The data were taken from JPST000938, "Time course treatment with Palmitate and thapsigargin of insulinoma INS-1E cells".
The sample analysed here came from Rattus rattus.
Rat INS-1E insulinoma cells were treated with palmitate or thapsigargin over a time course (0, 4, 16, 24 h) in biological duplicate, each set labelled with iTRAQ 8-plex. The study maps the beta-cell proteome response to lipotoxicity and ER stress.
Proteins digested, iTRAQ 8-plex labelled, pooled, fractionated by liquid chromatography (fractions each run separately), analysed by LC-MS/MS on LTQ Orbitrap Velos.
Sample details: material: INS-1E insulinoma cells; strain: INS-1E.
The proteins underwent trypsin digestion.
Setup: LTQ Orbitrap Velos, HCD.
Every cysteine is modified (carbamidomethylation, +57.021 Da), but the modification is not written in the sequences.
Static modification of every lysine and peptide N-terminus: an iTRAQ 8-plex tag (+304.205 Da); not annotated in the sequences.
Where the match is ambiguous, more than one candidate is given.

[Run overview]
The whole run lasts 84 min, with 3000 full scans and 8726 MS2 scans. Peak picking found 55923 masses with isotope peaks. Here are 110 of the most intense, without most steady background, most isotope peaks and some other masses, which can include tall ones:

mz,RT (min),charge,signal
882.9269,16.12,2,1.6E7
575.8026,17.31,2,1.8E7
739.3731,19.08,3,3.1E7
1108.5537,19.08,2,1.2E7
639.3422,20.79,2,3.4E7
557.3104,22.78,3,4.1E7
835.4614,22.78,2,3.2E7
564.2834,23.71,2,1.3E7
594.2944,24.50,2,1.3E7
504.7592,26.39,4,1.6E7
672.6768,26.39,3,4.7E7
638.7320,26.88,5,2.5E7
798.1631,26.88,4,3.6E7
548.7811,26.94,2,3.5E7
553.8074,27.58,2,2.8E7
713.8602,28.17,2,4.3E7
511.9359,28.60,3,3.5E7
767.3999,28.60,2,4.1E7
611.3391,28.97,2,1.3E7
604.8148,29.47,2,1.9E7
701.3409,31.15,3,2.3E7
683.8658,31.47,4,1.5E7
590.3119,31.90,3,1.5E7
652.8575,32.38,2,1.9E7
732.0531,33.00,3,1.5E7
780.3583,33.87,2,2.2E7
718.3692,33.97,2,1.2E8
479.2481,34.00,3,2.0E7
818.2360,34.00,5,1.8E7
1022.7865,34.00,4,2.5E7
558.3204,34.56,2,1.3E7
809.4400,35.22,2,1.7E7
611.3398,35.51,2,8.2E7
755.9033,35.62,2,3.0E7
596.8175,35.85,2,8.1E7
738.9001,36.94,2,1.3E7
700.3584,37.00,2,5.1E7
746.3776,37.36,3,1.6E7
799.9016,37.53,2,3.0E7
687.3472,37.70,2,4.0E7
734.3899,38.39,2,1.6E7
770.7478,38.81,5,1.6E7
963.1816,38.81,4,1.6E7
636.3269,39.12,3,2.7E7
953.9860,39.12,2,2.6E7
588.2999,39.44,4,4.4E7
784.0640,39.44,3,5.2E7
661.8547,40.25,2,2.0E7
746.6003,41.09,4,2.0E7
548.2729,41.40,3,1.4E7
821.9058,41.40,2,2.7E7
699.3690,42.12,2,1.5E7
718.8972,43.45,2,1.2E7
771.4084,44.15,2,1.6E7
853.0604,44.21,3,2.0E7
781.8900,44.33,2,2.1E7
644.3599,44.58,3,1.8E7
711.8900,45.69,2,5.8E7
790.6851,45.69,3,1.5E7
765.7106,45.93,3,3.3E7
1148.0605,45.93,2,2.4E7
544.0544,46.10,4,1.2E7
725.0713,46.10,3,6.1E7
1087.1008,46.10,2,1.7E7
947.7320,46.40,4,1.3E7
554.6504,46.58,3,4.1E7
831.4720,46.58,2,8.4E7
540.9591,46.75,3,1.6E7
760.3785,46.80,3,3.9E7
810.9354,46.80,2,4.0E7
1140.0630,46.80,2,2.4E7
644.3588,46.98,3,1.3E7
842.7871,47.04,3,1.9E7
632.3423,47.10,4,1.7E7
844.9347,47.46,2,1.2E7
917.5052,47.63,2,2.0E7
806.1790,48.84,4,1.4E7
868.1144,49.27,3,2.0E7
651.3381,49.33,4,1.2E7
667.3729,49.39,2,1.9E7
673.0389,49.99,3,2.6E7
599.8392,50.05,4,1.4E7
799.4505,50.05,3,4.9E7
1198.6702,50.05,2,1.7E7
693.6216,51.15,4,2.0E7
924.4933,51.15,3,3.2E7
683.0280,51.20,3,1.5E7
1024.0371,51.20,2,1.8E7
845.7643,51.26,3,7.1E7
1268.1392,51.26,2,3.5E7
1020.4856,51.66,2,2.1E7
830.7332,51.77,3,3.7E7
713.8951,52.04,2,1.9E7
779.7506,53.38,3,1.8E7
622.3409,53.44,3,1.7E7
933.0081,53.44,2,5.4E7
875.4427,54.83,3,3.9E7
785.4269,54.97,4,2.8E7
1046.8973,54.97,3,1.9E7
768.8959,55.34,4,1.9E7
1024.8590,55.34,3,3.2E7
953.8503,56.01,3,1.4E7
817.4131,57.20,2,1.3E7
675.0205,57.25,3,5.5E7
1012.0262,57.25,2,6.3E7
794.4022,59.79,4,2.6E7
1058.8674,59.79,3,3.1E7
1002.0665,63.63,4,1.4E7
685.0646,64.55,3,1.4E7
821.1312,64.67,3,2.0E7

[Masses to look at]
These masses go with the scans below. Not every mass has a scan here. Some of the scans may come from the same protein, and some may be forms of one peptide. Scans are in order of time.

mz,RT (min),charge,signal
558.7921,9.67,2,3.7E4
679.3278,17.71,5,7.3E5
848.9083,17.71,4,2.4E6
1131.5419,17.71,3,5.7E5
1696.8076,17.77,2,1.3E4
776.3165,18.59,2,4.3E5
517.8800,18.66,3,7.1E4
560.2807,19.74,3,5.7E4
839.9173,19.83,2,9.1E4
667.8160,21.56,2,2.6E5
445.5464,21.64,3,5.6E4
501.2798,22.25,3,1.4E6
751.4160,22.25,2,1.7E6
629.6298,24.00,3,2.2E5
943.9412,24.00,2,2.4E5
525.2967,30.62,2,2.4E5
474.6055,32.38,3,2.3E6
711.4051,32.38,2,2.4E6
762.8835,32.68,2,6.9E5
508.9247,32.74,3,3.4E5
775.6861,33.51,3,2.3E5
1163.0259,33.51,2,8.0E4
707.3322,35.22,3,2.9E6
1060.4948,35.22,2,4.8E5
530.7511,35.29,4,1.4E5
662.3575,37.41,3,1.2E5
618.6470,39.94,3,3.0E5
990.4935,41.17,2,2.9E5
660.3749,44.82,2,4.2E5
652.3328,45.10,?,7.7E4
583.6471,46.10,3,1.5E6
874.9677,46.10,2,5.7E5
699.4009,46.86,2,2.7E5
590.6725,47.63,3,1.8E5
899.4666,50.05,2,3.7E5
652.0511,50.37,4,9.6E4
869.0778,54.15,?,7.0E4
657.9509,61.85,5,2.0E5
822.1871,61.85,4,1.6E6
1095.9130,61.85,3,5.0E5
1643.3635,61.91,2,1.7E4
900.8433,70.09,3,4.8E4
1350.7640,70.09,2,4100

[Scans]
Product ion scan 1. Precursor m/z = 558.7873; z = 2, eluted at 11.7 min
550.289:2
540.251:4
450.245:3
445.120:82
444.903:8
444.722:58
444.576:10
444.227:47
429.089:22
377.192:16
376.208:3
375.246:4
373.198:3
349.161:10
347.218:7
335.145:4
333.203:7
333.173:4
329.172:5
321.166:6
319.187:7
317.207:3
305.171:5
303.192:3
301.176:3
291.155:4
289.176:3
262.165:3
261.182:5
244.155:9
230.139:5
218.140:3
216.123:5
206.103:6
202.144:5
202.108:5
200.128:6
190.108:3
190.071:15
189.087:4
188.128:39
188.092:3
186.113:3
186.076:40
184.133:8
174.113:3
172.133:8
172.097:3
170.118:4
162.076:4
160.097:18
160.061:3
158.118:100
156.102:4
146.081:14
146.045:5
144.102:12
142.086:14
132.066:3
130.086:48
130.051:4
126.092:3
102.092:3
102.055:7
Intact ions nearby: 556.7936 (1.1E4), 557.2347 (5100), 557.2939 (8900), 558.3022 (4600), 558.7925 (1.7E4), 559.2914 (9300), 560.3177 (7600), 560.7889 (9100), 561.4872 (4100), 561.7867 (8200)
Candidate sequences: none found

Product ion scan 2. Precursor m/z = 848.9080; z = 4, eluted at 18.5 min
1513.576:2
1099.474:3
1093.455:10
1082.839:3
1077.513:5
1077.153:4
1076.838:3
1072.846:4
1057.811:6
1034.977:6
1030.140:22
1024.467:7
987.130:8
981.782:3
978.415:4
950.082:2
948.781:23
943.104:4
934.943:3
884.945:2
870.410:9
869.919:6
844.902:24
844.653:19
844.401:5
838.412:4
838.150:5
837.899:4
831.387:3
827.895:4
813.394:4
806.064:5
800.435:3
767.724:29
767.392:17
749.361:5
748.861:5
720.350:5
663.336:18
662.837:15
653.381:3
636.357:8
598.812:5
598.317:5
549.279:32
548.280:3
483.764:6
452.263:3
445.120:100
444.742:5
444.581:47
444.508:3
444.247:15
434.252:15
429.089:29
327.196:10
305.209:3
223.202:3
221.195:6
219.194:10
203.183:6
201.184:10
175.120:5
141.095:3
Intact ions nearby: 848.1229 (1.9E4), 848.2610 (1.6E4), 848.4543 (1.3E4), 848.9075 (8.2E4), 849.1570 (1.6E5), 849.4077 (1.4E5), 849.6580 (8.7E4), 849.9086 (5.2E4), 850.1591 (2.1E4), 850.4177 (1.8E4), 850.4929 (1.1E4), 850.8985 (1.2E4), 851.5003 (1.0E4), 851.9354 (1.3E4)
Candidate sequences:
  EDGNEEDKENQGDETQGQQPPQRR (confidence 0.99)
Source protein: Y-box-binding protein 1 (Ybx1, P62961, Rattus norvegicus)
Peak annotations:
175.120: y1
305.209: whole tag
327.196: y5²⁺
434.252: b1
483.764: y8²⁺
549.279: b2
598.317: y10²⁺
598.812: y10²⁺ 13C
636.357: y5-NH3
653.381: y5
662.837: y11²⁺
663.336: y11²⁺ 13C
720.350: b4
748.861: y13²⁺
749.361: y13²⁺ 13C
767.392: y17³⁺
767.724: y17³⁺ 13C
827.895: b9²⁺
831.387: b5-H2O
844.401: prec-H2O⁴⁺
844.653: prec-NH3⁴⁺
844.902: prec-NH3⁴⁺ 13C
869.919: y15²⁺
870.410: y15²⁺ 13C
948.781: y22³⁺
978.415: b6
987.130: y23³⁺
1034.977: b13²⁺
1093.455: b7

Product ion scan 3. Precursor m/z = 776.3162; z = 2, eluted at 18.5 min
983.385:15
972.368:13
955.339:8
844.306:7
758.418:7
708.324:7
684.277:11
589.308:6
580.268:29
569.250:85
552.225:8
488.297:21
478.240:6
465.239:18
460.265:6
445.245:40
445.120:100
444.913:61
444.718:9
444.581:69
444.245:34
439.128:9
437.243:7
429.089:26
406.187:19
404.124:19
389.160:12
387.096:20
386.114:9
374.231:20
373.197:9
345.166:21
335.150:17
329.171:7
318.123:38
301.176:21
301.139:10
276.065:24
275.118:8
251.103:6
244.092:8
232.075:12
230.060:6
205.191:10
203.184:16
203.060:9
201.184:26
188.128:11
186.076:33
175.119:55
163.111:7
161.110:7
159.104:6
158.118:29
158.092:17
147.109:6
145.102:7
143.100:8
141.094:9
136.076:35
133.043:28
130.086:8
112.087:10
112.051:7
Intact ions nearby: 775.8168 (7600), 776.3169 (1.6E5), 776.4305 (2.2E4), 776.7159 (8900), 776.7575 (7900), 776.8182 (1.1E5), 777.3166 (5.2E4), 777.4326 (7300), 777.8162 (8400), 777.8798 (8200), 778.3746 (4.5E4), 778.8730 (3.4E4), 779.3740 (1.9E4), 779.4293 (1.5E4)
Candidate sequences:
  CDQCDYACR (confidence 0.99)
Source protein: Transcriptional repressor CTCF (Ctcf, Q9R1D1, Rattus norvegicus)
Peak annotations:
112.087: R-NH3 immonium
133.043: C(cam) immonium
136.076: Y immonium
158.092: y1-NH3
175.119: y1
318.123: y2-NH3
335.150: y2
389.160: y3-NH3
404.124: internal-DQC
406.187: y3
437.243: a1
439.128: internal-CDY
465.239: b1
552.225: y4-NH3
569.250: y4
580.268: b2
684.277: y5
708.324: b3
844.306: y6
955.339: y7-NH3
972.368: y7
983.385: b5

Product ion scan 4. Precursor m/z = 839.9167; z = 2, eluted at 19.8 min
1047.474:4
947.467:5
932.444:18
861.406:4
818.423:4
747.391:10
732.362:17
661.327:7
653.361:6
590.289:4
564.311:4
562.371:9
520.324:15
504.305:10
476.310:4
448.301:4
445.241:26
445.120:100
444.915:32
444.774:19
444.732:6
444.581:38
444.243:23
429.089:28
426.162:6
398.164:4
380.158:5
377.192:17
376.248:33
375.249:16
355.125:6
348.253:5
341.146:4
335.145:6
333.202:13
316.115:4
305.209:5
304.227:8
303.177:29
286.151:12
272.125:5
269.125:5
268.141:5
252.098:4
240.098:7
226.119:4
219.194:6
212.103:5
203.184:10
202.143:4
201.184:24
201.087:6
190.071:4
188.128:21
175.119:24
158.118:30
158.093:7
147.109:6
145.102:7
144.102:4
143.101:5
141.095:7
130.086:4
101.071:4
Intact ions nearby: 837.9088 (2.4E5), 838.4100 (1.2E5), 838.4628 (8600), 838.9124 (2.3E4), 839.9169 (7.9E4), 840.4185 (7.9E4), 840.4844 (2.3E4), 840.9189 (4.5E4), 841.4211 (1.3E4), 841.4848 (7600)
Candidate sequences:
  AQQDAEAASAEQR (confidence 0.99)
Source protein: Mastermind-like transcriptional coactivator 3 (Maml3, A0A8I6ABZ3, Rattus norvegicus)
Peak annotations:
101.071: Q immonium
158.093: y1-NH3
175.119: y1
272.125: internal-AEA
286.151: y2-NH3
303.177: y2
305.209: whole tag
316.115: internal-DAE
348.253: a1
376.248: b1
476.310: a2
504.305: b2
590.289: y5
661.327: y6
732.362: y7
747.391: b4
818.423: b5
861.406: y8
932.444: y9
947.467: b6
1047.474: y10

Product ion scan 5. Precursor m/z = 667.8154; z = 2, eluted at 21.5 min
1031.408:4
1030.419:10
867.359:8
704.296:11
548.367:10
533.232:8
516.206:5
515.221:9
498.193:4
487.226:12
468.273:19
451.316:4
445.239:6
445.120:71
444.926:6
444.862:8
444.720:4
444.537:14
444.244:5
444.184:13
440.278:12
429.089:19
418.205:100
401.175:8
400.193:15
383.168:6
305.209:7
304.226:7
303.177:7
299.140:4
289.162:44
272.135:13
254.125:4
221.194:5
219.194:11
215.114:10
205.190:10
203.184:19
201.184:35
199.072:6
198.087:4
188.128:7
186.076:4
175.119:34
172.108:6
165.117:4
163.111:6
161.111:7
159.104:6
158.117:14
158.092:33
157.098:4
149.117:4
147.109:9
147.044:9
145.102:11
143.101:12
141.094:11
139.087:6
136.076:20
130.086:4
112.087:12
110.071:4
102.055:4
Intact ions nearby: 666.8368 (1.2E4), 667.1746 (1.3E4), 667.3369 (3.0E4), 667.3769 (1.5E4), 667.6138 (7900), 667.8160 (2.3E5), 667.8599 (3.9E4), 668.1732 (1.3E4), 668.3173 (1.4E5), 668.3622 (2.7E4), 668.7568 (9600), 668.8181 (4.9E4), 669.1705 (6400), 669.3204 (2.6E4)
Candidate sequences:
  YYGGGN(deam)EGGR (confidence 0.99)
Source protein: Heterogeneous nuclear ribonucleoprotein L (Hnrnpl, F1LQ48, Rattus norvegicus)
Peak annotations:
102.055: E immonium
112.087: R-NH3 immonium
136.076: Y immonium
158.092: y1-NH3
175.119: y1
215.114: y2-NH3
272.135: y3-NH3
289.162: y3
305.209: whole tag
400.193: y4-H2O
401.175: y4-NH3
418.205: y4
440.278: a1
468.273: b1
515.221: y5-H2O
516.206: y5-NH3
533.232: y5
704.296: y8
867.359: y9

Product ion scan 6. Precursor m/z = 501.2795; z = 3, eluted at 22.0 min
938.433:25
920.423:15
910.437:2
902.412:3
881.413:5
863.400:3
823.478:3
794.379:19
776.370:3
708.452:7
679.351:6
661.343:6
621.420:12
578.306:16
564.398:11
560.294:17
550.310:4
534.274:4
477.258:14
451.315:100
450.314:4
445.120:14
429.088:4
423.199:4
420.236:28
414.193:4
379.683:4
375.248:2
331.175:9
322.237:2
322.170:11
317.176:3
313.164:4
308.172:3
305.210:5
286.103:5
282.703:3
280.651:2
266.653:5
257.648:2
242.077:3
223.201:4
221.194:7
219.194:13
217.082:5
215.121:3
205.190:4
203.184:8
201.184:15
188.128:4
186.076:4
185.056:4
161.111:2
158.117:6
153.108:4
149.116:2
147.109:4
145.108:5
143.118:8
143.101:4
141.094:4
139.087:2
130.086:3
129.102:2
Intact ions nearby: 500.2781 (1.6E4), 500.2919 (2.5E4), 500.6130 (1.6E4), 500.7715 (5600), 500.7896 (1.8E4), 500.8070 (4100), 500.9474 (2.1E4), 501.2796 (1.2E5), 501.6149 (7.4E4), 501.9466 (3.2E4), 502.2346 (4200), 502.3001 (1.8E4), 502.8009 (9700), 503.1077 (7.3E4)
Candidate sequences:
  DGTTDSGIK (confidence 0.99)
Source protein: Pre-mRNA-splicing factor RBM22 (Rbm22, Q4V7D7, Rattus norvegicus)
Peak annotations:
217.082: internal-TD
282.703: y2²⁺
305.210: whole tag
420.236: b1
451.315: y1
477.258: b2
550.310: a3
560.294: b3-H2O
564.398: y2
578.306: b3
621.420: y3
661.343: b4-H2O
679.351: b4
708.452: y4
776.370: b5-H2O
794.379: b5
823.478: y5
863.400: b6-H2O
881.413: b6
910.437: a7
920.423: b7-H2O
938.433: b7

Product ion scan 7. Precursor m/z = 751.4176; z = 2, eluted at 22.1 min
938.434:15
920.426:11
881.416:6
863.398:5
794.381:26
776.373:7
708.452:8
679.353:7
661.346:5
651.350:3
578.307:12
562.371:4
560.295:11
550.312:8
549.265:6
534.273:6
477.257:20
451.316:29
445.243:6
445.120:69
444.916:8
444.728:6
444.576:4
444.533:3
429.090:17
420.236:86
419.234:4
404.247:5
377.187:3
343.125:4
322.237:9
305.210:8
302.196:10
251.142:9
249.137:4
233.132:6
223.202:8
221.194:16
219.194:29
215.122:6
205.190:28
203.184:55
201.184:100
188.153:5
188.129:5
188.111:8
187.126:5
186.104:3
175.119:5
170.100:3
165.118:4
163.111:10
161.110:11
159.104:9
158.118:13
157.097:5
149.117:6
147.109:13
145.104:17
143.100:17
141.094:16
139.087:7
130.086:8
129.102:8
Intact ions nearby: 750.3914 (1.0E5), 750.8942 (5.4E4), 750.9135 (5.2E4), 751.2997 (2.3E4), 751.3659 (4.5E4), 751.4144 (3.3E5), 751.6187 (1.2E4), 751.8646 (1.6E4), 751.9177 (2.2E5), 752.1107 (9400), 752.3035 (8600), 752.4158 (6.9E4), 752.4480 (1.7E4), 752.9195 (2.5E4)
The same neutral mass as scan 6, at another charge and at about the same time. Shared peaks include scan 6's b2, b3, b4, b5, b6, b7, y1 and y4.
Candidate sequences:
  DGTTDSGIK (confidence 0.99)
Source protein: Pre-mRNA-splicing factor RBM22 (Rbm22, Q4V7D7, Rattus norvegicus)
Peak annotations:
305.210: whole tag
420.236: b1
451.316: y1
477.257: b2
550.312: a3
560.295: b3-H2O
578.307: b3
651.350: a4
661.346: b4-H2O
679.353: b4
708.452: y4
776.373: b5-H2O
794.381: b5
863.398: b6-H2O
881.416: b6
920.426: b7-H2O
938.434: b7

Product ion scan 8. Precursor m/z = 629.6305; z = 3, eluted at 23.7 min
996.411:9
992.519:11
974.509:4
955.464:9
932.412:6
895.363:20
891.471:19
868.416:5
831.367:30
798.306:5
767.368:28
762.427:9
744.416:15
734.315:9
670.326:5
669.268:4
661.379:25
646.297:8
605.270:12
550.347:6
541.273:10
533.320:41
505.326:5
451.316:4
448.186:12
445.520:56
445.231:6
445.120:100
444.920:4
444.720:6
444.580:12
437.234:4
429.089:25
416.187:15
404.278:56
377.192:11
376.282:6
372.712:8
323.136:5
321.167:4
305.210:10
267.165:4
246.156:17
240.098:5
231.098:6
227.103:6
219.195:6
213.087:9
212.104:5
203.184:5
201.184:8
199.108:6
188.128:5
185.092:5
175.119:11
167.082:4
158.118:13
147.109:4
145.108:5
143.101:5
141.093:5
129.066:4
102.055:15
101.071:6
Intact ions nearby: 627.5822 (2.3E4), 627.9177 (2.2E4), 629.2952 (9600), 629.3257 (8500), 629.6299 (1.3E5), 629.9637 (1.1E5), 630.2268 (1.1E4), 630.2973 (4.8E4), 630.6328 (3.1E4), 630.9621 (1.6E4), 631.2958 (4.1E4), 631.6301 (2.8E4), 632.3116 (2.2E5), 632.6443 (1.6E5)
Candidate sequences:
  VEQTETPEM(ox)M(ox)EAR (confidence 0.99)
Source protein: DNA mismatch repair protein (Msh6, D4A0U9, Rattus norvegicus)
Peak annotations:
101.071: Q immonium
102.055: E immonium
175.119: y1
246.156: y2
305.210: whole tag
376.282: a1
404.278: b1
416.187: y7-CH4SO²⁺
448.186: y7²⁺
505.326: a2
533.320: b2
605.270: y5-CH4SO
661.379: b3
669.268: y5
734.315: y6-CH4SO
744.416: b4-H2O
762.427: b4
798.306: y6
831.367: y7-CH4SO
891.471: b5
895.363: y7
932.412: y8-CH4SO
974.509: b6-H2O
992.519: b6
996.411: y8

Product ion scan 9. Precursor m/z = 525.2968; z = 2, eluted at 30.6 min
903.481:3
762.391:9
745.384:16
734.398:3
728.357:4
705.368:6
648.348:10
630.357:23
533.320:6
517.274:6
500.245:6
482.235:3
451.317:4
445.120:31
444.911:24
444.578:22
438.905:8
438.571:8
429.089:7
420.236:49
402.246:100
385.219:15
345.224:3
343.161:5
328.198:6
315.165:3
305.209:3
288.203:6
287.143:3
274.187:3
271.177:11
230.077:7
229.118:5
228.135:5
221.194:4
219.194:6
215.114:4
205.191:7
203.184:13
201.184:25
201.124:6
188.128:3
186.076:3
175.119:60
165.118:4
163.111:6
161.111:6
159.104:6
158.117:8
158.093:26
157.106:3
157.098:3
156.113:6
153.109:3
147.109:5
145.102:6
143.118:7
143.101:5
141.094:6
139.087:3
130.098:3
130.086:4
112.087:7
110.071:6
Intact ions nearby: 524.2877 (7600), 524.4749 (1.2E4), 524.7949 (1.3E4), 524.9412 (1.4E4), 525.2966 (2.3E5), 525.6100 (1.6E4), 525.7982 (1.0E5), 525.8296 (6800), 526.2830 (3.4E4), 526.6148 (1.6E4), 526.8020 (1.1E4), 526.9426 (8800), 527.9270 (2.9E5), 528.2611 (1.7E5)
Candidate sequences:
  DLN(deam)GGLR (confidence 0.99)
Source protein: DNA mismatch repair protein (Msh6, D4A0U9, Rattus norvegicus)
Peak annotations:
112.087: R-NH3 immonium
157.106: y1-H2O
158.093: y1-NH3
175.119: y1
201.124: internal-LN(deam)-CO
228.135: internal-GGL
229.118: internal-LN(deam)
230.077: internal-N(deam)GG
271.177: y2-NH3
288.203: y2
305.209: whole tag
328.198: y3-NH3
343.161: internal-LN(deam)GG
345.224: y3
385.219: y4-NH3
402.246: y4
420.236: b1
500.245: y5-NH3
517.274: y5
533.320: b2
630.357: y6
648.348: b3
705.368: b4
734.398: a5
762.391: b5

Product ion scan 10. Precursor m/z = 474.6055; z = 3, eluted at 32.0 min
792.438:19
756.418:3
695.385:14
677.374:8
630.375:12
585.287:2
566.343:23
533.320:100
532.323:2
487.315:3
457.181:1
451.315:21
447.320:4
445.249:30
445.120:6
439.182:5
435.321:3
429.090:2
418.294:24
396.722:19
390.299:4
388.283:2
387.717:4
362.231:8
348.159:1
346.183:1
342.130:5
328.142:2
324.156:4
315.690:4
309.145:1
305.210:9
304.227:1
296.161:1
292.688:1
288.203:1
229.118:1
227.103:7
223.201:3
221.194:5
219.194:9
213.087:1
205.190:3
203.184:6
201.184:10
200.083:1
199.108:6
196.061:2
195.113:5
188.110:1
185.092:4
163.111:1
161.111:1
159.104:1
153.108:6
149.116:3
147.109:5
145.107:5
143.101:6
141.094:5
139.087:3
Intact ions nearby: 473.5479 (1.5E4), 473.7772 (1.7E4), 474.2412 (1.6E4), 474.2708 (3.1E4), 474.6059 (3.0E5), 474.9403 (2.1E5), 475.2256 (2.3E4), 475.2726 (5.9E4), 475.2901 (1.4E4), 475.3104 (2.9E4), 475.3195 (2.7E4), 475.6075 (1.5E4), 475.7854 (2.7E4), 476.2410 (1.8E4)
Candidate sequences:
  LDPPEDK (confidence 0.99)
Source protein: Pre-mRNA-splicing factor RBM22 (Rbm22, Q4V7D7, Rattus norvegicus)
Peak annotations:
185.092: internal-DP-CO
195.113: internal-PP
199.108: internal-PE-CO
213.087: internal-DP
227.103: internal-PE
305.210: whole tag
324.156: internal-PPE
342.130: internal-PED
387.717: y4-H2O²⁺
390.299: a1
396.722: y4²⁺
418.294: b1
439.182: internal-DPPE
445.249: y5²⁺
451.315: y1
533.320: b2
566.343: y2
630.375: b3
677.374: y3-H2O
695.385: y3
792.438: y4

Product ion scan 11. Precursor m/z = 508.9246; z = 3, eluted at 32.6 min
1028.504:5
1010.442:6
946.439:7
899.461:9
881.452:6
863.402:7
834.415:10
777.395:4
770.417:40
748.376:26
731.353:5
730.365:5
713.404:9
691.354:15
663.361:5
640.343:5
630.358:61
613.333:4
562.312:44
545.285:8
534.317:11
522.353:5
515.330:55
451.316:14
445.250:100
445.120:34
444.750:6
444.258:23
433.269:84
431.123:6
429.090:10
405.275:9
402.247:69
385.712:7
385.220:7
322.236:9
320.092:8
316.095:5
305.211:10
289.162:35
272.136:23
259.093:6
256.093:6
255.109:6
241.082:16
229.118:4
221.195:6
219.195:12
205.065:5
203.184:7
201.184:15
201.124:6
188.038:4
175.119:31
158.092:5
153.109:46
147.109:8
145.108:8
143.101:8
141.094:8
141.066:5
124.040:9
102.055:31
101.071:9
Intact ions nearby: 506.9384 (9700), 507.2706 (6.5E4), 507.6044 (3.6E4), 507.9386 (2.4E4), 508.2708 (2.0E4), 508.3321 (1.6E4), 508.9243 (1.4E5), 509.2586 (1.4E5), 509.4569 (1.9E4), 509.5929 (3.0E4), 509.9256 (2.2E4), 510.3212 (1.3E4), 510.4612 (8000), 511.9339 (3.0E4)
Candidate sequences:
  QEEGM(ox)DLINR (confidence 0.99)
Source protein: P2R1A-PPP2R2A-interacting phosphatase regulator 1 (Pabir1, Q6AYT4, Rattus norvegicus)
Peak annotations:
101.071: Q immonium
102.055: E immonium
158.092: y1-NH3
175.119: y1
201.124: internal-DL-CO
205.065: internal-GM(ox)
229.118: internal-DL
241.082: internal-EE-H2O
259.093: internal-EE
272.136: y2-NH3
289.162: y2
305.211: whole tag
320.092: internal-GM(ox)D
385.220: y3-NH3
402.247: y3
405.275: a1
433.269: b1
515.330: y4
534.317: a2
545.285: b2-NH3
562.312: b2
613.333: y5-NH3
630.358: y5
663.361: a3
691.354: b3
713.404: y6-CH4SO
730.365: b4-H2O
731.353: b4-NH3
748.376: b4
770.417: y7-CH4SO
777.395: y6
834.415: y7
899.461: y8-CH4SO
946.439: y8-NH3
1010.442: b6
1028.504: y9-CH4SO

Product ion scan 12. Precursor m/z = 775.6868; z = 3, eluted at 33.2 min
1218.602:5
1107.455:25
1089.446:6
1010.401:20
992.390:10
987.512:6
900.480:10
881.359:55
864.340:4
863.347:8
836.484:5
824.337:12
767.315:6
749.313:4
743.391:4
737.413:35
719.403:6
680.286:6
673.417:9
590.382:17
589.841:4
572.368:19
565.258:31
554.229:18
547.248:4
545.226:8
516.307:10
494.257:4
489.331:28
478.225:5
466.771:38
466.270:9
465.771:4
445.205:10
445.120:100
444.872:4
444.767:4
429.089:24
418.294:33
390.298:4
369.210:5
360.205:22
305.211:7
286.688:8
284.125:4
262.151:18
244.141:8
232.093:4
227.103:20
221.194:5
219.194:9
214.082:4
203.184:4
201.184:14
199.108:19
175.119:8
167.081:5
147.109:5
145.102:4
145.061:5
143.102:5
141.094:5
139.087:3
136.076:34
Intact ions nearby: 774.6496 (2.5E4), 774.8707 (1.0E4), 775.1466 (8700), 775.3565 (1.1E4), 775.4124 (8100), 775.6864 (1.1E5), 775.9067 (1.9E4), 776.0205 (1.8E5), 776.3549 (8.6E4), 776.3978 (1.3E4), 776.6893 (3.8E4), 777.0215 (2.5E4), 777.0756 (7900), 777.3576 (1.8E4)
Candidate sequences:
  LATM(ox)YSSGSPEGGSDSSESR (confidence 0.99)
Source protein: E3 ubiquitin-protein ligase (Hectd1, D3ZLS5, Rattus norvegicus)
Peak annotations:
136.076: Y immonium
145.061: internal-SG
175.119: y1
199.108: internal-PE-CO
214.082: internal-SSG-H2O
227.103: internal-PE
232.093: internal-SSG
244.141: y2-H2O
262.151: y2
284.125: internal-PEG
305.211: whole tag
390.298: a1
418.294: b1
478.225: y4
489.331: b2
545.226: y11-H2O²⁺
547.248: y5-H2O
554.229: y11²⁺
565.258: y5
572.368: b3-H2O
590.382: b3
673.417: b4-CH4SO
680.286: y6
719.403: b4-H2O
737.413: b4
749.313: y7-H2O
767.315: y7
824.337: y8
836.484: b5-CH4SO
863.347: y9-H2O
864.340: y9-NH3
881.359: y9
900.480: b5
987.512: b6
992.390: y10-H2O
1010.401: y10
1089.446: y11-H2O
1107.455: y11
1218.602: b9

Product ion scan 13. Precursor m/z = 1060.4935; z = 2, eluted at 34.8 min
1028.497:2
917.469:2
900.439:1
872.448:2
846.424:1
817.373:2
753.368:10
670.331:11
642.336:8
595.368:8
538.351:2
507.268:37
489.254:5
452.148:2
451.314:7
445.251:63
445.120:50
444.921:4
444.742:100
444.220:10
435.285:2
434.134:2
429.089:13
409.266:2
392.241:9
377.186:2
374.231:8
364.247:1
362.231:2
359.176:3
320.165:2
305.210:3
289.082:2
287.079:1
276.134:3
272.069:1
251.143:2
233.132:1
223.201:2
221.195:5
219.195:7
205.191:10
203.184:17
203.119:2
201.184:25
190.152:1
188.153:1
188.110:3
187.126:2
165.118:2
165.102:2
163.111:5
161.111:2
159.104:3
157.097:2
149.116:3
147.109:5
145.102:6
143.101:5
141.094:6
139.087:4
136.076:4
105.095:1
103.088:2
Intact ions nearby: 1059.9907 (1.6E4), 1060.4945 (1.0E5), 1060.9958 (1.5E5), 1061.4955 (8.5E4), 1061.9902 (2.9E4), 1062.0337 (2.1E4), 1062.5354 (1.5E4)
Candidate sequences:
  SDYM(ox)FQCSADGSK (confidence 0.99)
Source protein: Glutathione synthetase (Gss, P46413, Rattus norvegicus)
Peak annotations:
136.076: Y immonium
305.210: whole tag
364.247: a1
392.241: b1
451.314: y1
489.254: b2-H2O
507.268: b2
538.351: y2
595.368: y3
642.336: a3
670.331: b3
753.368: b4-CH4SO
817.373: b4
900.439: b5-CH4SO
1028.497: y7

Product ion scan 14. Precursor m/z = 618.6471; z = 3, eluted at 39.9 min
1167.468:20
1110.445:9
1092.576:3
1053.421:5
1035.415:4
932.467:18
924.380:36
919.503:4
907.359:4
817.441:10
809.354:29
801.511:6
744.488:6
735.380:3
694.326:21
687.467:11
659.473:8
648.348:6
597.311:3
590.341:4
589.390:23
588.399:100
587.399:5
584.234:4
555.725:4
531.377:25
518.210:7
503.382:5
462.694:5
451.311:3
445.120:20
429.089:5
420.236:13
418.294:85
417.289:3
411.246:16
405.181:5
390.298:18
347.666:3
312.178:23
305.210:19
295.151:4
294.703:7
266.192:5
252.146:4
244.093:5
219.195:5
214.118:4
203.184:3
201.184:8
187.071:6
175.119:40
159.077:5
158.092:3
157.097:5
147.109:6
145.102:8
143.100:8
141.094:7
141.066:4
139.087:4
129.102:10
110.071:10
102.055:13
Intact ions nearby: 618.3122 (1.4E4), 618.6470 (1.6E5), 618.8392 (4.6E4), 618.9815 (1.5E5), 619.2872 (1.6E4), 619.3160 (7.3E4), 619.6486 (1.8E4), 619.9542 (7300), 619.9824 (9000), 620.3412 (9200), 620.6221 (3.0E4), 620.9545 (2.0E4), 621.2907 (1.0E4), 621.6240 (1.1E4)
Candidate sequences:
  ILGVGGEDDD(-h2o)GEVHR (confidence 0.85)
Source protein: Tumor protein p53-inducible protein 11 (Tp53i11, B3DMA0, Rattus norvegicus)
Peak annotations:
102.055: E immonium
110.071: H immonium
129.102: internal-GV-CO
157.097: internal-GV
158.092: y1-NH3
159.077: internal-GE-CO
175.119: y1
187.071: internal-GE
214.118: internal-GVG
244.093: internal-GGE
295.151: y2-NH3
305.210: whole tag
312.178: y2
347.666: y6²⁺
390.298: a1
405.181: y7²⁺
411.246: y3
418.294: b1
462.694: y8²⁺
503.382: a2
518.210: y9-H2O²⁺
531.377: b2
555.725: y10²⁺
584.234: y11²⁺
588.399: b3
597.311: y5
659.473: a4
687.467: b4
694.326: y6
744.488: b5
801.511: b6
809.354: y7
907.359: y8-NH3
924.380: y8
1035.415: y9-H2O
1053.421: y9
1110.445: y10
1167.468: y11

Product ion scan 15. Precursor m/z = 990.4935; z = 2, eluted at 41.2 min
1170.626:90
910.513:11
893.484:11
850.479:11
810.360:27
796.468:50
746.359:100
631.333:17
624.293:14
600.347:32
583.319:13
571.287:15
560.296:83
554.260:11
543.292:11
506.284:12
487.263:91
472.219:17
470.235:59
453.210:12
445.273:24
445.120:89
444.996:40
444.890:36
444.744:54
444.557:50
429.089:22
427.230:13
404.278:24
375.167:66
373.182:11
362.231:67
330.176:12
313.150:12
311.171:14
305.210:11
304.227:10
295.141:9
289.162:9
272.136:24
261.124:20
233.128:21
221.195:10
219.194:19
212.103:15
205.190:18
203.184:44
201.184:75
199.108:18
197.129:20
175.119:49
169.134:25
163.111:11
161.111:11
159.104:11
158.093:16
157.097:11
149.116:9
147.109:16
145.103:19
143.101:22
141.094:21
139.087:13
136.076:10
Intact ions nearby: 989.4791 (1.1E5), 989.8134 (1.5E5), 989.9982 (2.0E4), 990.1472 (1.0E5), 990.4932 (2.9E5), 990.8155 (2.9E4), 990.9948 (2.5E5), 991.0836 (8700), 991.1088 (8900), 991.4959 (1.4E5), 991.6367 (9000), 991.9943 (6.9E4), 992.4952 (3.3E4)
Candidate sequences:
  GM(ox)DADPYNPVLPTNR (confidence 0.99)
Source protein: RNA polymerase II-associated protein 3 (Rpap3, Q68FQ7, Rattus norvegicus)
Peak annotations:
136.076: Y immonium
158.093: y1-NH3
175.119: y1
272.136: y2-NH3
289.162: y2
295.141: internal-PTN-H2O
305.210: whole tag
311.171: internal-NPV
313.150: internal-PTN
362.231: b1
373.182: y3-NH3
375.167: internal-PYN
445.273: b2-CH4SO
470.235: y4-NH3
472.219: internal-PYNP
487.263: y4
560.296: b3-CH4SO
571.287: internal-PYNPV
583.319: y5-NH3
600.347: y5
624.293: b3
631.333: b4-CH4SO
746.359: b5-CH4SO
796.468: y7
810.360: b5
893.484: y8-NH3
910.513: y8
1170.626: y10

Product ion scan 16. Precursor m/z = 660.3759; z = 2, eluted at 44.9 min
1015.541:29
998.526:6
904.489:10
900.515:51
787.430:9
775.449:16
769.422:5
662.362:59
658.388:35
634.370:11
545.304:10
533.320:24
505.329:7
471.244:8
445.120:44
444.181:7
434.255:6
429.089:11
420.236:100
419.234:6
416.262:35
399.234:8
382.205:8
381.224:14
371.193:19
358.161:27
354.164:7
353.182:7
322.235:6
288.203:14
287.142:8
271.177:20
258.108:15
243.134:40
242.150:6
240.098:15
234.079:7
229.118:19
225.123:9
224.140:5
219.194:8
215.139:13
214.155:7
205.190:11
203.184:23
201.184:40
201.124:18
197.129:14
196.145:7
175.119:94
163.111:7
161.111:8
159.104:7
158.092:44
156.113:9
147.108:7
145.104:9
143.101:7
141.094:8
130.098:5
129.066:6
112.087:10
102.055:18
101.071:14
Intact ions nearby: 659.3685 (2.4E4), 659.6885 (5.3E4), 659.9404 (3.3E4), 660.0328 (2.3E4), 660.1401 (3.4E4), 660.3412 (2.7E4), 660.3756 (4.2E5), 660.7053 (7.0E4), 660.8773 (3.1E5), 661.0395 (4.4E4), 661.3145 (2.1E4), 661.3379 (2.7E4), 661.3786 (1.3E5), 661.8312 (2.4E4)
Candidate sequences:
  DLELEQLR (confidence 0.99)
Source protein: GRIP and coiled-coil domain-containing protein 1 (Gcc1, A6IEA5, Rattus norvegicus)
Peak annotations:
101.071: Q immonium
102.055: E immonium
112.087: R-NH3 immonium
158.092: y1-NH3
175.119: y1
214.155: internal-QL-CO
215.139: internal-LE-CO
225.123: internal-LE-H2O
240.098: internal-EQ-H2O
242.150: internal-QL
243.134: internal-LE
258.108: internal-EQ
271.177: y2-NH3
288.203: y2
353.182: internal-LEQ-H2O
371.193: internal-LEQ
399.234: y3-NH3
416.262: y3
420.236: b1
505.329: a2
533.320: b2
545.304: y4
634.370: a3
658.388: y5
662.362: b3
769.422: y6-H2O
775.449: b4
787.430: y6
900.515: y7
904.489: b5

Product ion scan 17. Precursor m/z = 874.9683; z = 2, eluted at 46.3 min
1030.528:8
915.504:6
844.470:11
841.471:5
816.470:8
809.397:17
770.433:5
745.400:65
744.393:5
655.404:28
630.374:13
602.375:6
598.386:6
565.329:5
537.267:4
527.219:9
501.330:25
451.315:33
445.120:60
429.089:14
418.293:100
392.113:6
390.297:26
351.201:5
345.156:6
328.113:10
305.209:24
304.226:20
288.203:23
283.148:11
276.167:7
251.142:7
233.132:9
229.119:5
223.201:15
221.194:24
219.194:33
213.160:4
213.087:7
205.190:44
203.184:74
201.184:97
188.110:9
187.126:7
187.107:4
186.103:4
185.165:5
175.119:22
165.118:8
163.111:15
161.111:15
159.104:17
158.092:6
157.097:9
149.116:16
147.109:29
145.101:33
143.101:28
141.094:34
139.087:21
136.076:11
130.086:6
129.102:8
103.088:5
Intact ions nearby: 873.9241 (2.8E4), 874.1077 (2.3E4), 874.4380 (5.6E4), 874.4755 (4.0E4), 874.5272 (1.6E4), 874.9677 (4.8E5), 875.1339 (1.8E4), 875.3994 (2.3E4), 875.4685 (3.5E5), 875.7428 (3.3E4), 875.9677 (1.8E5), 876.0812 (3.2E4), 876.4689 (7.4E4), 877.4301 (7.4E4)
Candidate sequences:
  LM(ox)EDVADGFK (confidence 0.99)
Source protein: DNA mismatch repair protein (Msh6, D4A0U9, Rattus norvegicus)
Peak annotations:
305.209: whole tag
390.297: a1
418.293: b1
451.315: y1
501.330: b2-CH4SO
565.329: b2
598.386: y2
630.374: b3-CH4SO
655.404: y3
745.400: b4-CH4SO
770.433: y4
809.397: b4
841.471: y5
844.470: b5-CH4SO
915.504: b6-CH4SO
1030.528: b7-CH4SO

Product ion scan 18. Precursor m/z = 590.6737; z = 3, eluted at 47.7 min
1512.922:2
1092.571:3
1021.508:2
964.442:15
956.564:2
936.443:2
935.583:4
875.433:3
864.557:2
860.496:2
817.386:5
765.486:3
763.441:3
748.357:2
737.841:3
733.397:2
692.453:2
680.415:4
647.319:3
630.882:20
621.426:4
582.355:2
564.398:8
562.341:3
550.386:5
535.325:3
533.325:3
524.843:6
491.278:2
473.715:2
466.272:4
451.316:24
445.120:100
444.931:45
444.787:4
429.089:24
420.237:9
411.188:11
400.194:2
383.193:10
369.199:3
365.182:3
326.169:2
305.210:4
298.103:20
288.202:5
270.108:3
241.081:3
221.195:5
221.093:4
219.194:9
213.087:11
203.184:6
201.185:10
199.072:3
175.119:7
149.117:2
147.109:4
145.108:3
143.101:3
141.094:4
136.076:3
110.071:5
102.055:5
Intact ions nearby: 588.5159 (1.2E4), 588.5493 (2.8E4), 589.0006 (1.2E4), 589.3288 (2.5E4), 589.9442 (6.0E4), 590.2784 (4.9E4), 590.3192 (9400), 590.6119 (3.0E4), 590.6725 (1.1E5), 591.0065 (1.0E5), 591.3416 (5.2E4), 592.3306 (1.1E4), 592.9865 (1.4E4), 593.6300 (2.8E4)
Candidate sequences: unassigned

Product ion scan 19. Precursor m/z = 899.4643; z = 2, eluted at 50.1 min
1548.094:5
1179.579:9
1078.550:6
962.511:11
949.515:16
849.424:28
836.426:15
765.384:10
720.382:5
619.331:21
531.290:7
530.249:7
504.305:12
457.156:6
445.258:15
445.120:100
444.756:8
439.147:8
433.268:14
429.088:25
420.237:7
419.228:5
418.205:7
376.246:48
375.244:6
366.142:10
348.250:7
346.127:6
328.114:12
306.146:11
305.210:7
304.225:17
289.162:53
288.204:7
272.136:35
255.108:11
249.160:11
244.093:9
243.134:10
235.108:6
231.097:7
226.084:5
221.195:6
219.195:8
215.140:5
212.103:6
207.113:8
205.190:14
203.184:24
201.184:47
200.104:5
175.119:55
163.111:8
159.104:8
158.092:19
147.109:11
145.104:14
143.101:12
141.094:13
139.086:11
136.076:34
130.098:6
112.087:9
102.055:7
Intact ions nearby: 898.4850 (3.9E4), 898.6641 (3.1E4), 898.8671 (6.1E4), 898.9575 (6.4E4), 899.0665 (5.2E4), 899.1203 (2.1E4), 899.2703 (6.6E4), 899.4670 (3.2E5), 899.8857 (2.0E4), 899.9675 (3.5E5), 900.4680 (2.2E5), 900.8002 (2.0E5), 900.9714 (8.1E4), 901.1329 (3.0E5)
Candidate sequences:
  AQDTELAAYLENR (confidence 0.99)
Source protein: Diacylglycerol kinase zeta (Dgkz, O08560, Rattus norvegicus)
Peak annotations:
102.055: E immonium
112.087: R-NH3 immonium
136.076: Y immonium
158.092: y1-NH3
175.119: y1
207.113: internal-AY-CO
215.140: internal-EL-CO
231.097: internal-TE
235.108: internal-AY
243.134: internal-EL
244.093: internal-QD
272.136: y2-NH3
289.162: y2
305.210: whole tag
306.146: internal-AAY
328.114: internal-DTE-H2O
346.127: internal-DTE
348.250: a1
376.246: b1
418.205: y3
419.228: internal-LAAY
504.305: b2
531.290: y4
619.331: b3
720.382: b4
765.384: y6
836.426: y7
849.424: b5
949.515: y8
962.511: b6
1078.550: y9
1179.579: y10

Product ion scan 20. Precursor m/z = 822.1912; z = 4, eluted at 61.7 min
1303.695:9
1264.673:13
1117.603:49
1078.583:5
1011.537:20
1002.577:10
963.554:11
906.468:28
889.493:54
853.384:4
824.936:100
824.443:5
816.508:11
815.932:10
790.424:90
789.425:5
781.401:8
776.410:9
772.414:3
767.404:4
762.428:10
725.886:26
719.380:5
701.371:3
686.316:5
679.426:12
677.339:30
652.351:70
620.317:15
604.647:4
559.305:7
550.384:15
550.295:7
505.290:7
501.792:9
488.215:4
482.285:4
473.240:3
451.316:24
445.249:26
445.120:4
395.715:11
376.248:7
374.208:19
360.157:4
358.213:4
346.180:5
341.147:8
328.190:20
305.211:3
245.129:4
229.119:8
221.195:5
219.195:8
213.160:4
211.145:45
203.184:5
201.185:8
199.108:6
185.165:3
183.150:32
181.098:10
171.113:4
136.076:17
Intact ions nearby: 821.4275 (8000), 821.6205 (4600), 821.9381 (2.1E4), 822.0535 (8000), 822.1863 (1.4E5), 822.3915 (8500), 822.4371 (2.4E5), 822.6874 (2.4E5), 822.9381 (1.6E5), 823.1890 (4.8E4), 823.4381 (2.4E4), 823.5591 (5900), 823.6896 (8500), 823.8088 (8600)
Candidate sequences:
  AEDGIVLDFPLYPTFPQDFHEVK (confidence 0.90)
Source protein: Phenazine biosynthesis-like domain-containing protein (Pbld, Q68G31, Rattus norvegicus)
Peak annotations:
136.076: Y immonium
171.113: internal-GI
181.098: internal-PT-H2O
183.150: internal-PL-CO
185.165: internal-IV-CO
199.108: internal-PT
211.145: internal-PL
213.160: internal-IV
229.119: internal-LD
245.129: internal-FP
305.211: whole tag
328.190: internal-VLD
341.147: internal-PQD
346.180: internal-PTF
358.213: internal-FPL
360.157: internal-DFP
374.208: internal-PLY
376.248: b1
451.316: y1
473.240: internal-LDFP
482.285: y5²⁺
488.215: internal-FPQD
505.290: b2
550.295: y11³⁺
550.384: y2
604.647: y12³⁺
620.317: b3
652.351: y8²⁺
677.339: b4
679.426: y3
686.316: internal-PTFPQD
719.380: internal-PLYPTF
725.886: y9²⁺
762.428: a5
767.404: y10-H2O²⁺
772.414: b5-H2O
776.410: y10²⁺
790.424: b5
815.932: y11-H2O²⁺
824.936: y11²⁺
889.493: b6
906.468: y12²⁺
963.554: y5
1002.577: b7
1011.537: y14²⁺
1078.583: y6
1117.603: b8
1264.673: b9
1303.695: y8

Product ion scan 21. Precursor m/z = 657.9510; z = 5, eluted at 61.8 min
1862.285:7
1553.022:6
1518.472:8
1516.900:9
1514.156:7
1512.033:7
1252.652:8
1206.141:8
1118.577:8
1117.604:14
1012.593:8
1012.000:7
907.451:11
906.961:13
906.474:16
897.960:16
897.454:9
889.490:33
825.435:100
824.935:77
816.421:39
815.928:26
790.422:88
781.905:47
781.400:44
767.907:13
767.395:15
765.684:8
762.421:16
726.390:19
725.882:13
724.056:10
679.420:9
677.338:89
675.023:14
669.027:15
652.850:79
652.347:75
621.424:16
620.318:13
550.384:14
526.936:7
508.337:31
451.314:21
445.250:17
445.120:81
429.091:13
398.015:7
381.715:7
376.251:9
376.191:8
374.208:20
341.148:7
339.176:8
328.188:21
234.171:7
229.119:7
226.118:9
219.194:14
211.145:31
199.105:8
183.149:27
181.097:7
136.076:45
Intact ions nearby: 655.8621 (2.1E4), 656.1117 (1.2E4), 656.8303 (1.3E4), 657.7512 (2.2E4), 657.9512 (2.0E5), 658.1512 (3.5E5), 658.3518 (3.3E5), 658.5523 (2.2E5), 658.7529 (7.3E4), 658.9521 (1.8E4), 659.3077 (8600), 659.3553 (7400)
Same neutral mass as scan 20, in a different charge state and at about the same time. The peaks in common include scan 20's b8, y1, y2, y3, y8²⁺, y9²⁺, y11²⁺ and y12²⁺.
Candidate sequences:
  AEDGIVLDFPLYPTFPQDFHEVK (confidence 0.99)
Source protein: Phenazine biosynthesis-like domain-containing protein (Pbld, Q68G31, Rattus norvegicus)
Peak annotations:
136.076: Y immonium
181.097: internal-PT-H2O
183.149: internal-PL-CO
199.105: internal-PT
211.145: internal-PL
226.118: internal-PQ
229.119: internal-LD
328.188: internal-VLD
341.148: internal-PQD
374.208: internal-PLY
376.191: internal-LDF
376.251: b1
451.314: y1
550.384: y2
620.318: b3
652.347: y8²⁺
652.850: y8²⁺ 13C
677.338: b4
679.420: y3
725.882: y9²⁺
726.390: y9²⁺ 13C
762.421: a5
767.395: y10-H2O²⁺
767.907: y10-H2O²⁺ 13C
790.422: b5
815.928: y11-H2O²⁺
816.421: y11-NH3²⁺
824.935: y11²⁺
825.435: y11²⁺ 13C
889.490: b6
897.454: y12-H2O²⁺
897.960: y12-NH3²⁺
906.474: y12²⁺
906.961: y12²⁺ 13C
907.451: y12²⁺ 13C2
1117.604: b8

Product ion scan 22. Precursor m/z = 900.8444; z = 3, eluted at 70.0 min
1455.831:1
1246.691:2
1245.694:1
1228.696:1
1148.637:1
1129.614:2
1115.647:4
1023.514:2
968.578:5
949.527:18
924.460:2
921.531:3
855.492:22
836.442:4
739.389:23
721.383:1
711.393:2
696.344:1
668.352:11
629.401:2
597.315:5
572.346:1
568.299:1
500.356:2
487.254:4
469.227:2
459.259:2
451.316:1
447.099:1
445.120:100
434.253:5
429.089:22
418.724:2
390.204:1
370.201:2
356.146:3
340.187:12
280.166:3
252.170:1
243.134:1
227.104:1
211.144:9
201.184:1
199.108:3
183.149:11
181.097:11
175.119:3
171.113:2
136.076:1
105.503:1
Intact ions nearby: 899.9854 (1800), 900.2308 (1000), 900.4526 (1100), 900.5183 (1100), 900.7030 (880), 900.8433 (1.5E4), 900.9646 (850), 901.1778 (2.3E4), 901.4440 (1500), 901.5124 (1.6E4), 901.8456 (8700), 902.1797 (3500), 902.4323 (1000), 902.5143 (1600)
Candidate sequences:
  EYAAPIPTVPLEFLPEEIVLR (confidence 0.99)
Source protein: RAD54 like 2 (Rad54l2, A0A8I6G3P6, Rattus norvegicus)
Peak annotations:
136.076: Y immonium
175.119: y1
340.187: internal-PLE
356.146: internal-PEE
390.204: internal-LEF
434.253: b1
469.227: internal-LPEE
487.254: internal-PLEF
500.356: y4
568.299: internal-PEEIV
597.315: b2
629.401: y5
668.352: b3
711.393: a4
721.383: b4-H2O
739.389: b4
836.442: b5
855.492: y7
921.531: a6
949.527: b6
968.578: y8
1115.647: y9
1129.614: b8-H2O
1228.696: b9-H2O
1246.691: b9

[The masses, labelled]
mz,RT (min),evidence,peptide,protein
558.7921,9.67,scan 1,no label,-
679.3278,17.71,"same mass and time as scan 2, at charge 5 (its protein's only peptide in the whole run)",EDGNEEDKENQGDETQGQQPPQRR,Ybx1 (rests on one peptide)
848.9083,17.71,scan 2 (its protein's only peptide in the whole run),EDGNEEDKENQGDETQGQQPPQRR,Ybx1 (rests on one peptide)
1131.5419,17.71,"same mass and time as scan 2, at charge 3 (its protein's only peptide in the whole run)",EDGNEEDKENQGDETQGQQPPQRR,Ybx1 (rests on one peptide)
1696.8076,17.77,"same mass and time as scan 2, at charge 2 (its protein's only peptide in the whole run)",EDGNEEDKENQGDETQGQQPPQRR,Ybx1 (rests on one peptide)
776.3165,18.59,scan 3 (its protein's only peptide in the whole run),CDQCDYACR,Ctcf (rests on one peptide)
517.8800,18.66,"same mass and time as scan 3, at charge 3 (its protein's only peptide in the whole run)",CDQCDYACR,Ctcf (rests on one peptide)
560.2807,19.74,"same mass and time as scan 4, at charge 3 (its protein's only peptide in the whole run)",AQQDAEAASAEQR,Maml3 (rests on one peptide)
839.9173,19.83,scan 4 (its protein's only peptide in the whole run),AQQDAEAASAEQR,Maml3 (rests on one peptide)
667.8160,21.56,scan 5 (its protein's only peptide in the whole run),YYGGGN(deam)EGGR,Hnrnpl (rests on one peptide)
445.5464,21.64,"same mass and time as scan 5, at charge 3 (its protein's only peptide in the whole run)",YYGGGN(deam)EGGR,Hnrnpl (rests on one peptide)
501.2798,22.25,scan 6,DGTTDSGIK,Rbm22
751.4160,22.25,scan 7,DGTTDSGIK,Rbm22
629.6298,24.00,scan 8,VEQTETPEM(ox)M(ox)EAR,Msh6
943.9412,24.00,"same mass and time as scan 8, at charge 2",VEQTETPEM(ox)M(ox)EAR,Msh6
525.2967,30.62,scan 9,DLN(deam)GGLR,Msh6
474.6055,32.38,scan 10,LDPPEDK,Rbm22
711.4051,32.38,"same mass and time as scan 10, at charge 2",LDPPEDK,Rbm22
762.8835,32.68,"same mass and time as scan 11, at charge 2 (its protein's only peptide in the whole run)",QEEGM(ox)DLINR,Pabir1 (rests on one peptide)
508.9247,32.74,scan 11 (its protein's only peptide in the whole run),QEEGM(ox)DLINR,Pabir1 (rests on one peptide)
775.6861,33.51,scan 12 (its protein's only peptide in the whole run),LATM(ox)YSSGSPEGGSDSSESR,Hectd1 (rests on one peptide)
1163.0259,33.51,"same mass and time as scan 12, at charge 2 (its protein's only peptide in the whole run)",LATM(ox)YSSGSPEGGSDSSESR,Hectd1 (rests on one peptide)
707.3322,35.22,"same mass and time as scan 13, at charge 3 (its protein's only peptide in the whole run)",SDYM(ox)FQCSADGSK,Gss (rests on one peptide)
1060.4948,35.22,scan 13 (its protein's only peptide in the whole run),SDYM(ox)FQCSADGSK,Gss (rests on one peptide)
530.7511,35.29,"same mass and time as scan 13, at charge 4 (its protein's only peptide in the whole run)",SDYM(ox)FQCSADGSK,Gss (rests on one peptide)
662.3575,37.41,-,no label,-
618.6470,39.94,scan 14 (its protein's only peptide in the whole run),ILGVGGEDDD(-h2o)GEVHR,Tp53i11 (rests on one peptide)
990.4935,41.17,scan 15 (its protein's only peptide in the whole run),GM(ox)DADPYNPVLPTNR,Rpap3 (rests on one peptide)
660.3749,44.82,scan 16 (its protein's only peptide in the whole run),DLELEQLR,Gcc1 (rests on one peptide)
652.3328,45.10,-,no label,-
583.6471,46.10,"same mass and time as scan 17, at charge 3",LM(ox)EDVADGFK,Msh6
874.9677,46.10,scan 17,LM(ox)EDVADGFK,Msh6
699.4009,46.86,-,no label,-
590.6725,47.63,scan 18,no label,-
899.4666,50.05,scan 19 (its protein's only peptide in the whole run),AQDTELAAYLENR,Dgkz (rests on one peptide)
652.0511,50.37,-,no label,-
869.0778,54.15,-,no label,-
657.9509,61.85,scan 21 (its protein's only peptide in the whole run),AEDGIVLDFPLYPTFPQDFHEVK,Pbld (rests on one peptide)
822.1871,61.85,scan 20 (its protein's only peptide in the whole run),AEDGIVLDFPLYPTFPQDFHEVK,Pbld (rests on one peptide)
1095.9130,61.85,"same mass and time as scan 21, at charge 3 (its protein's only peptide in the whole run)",AEDGIVLDFPLYPTFPQDFHEVK,Pbld (rests on one peptide)
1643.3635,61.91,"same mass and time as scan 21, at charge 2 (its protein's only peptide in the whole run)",AEDGIVLDFPLYPTFPQDFHEVK,Pbld (rests on one peptide)
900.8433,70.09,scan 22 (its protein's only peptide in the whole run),EYAAPIPTVPLEFLPEEIVLR,Rad54l2 (rests on one peptide)
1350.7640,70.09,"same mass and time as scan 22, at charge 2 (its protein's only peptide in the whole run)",EYAAPIPTVPLEFLPEEIVLR,Rad54l2 (rests on one peptide)

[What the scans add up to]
- Scans 6, 7 and 10: 2 peptides of Pre-mRNA-splicing factor RBM22 (Rbm22, Q4V7D7, Rattus norvegicus). These scans cover residues 223-229 and 316-324 of its 420 residues.
- Scans 8, 9 and 17: 3 peptides of DNA mismatch repair protein (Msh6, D4A0U9, Rattus norvegicus). These scans cover residues 141-147, 565-577 and 954-963 of its 1441 residues.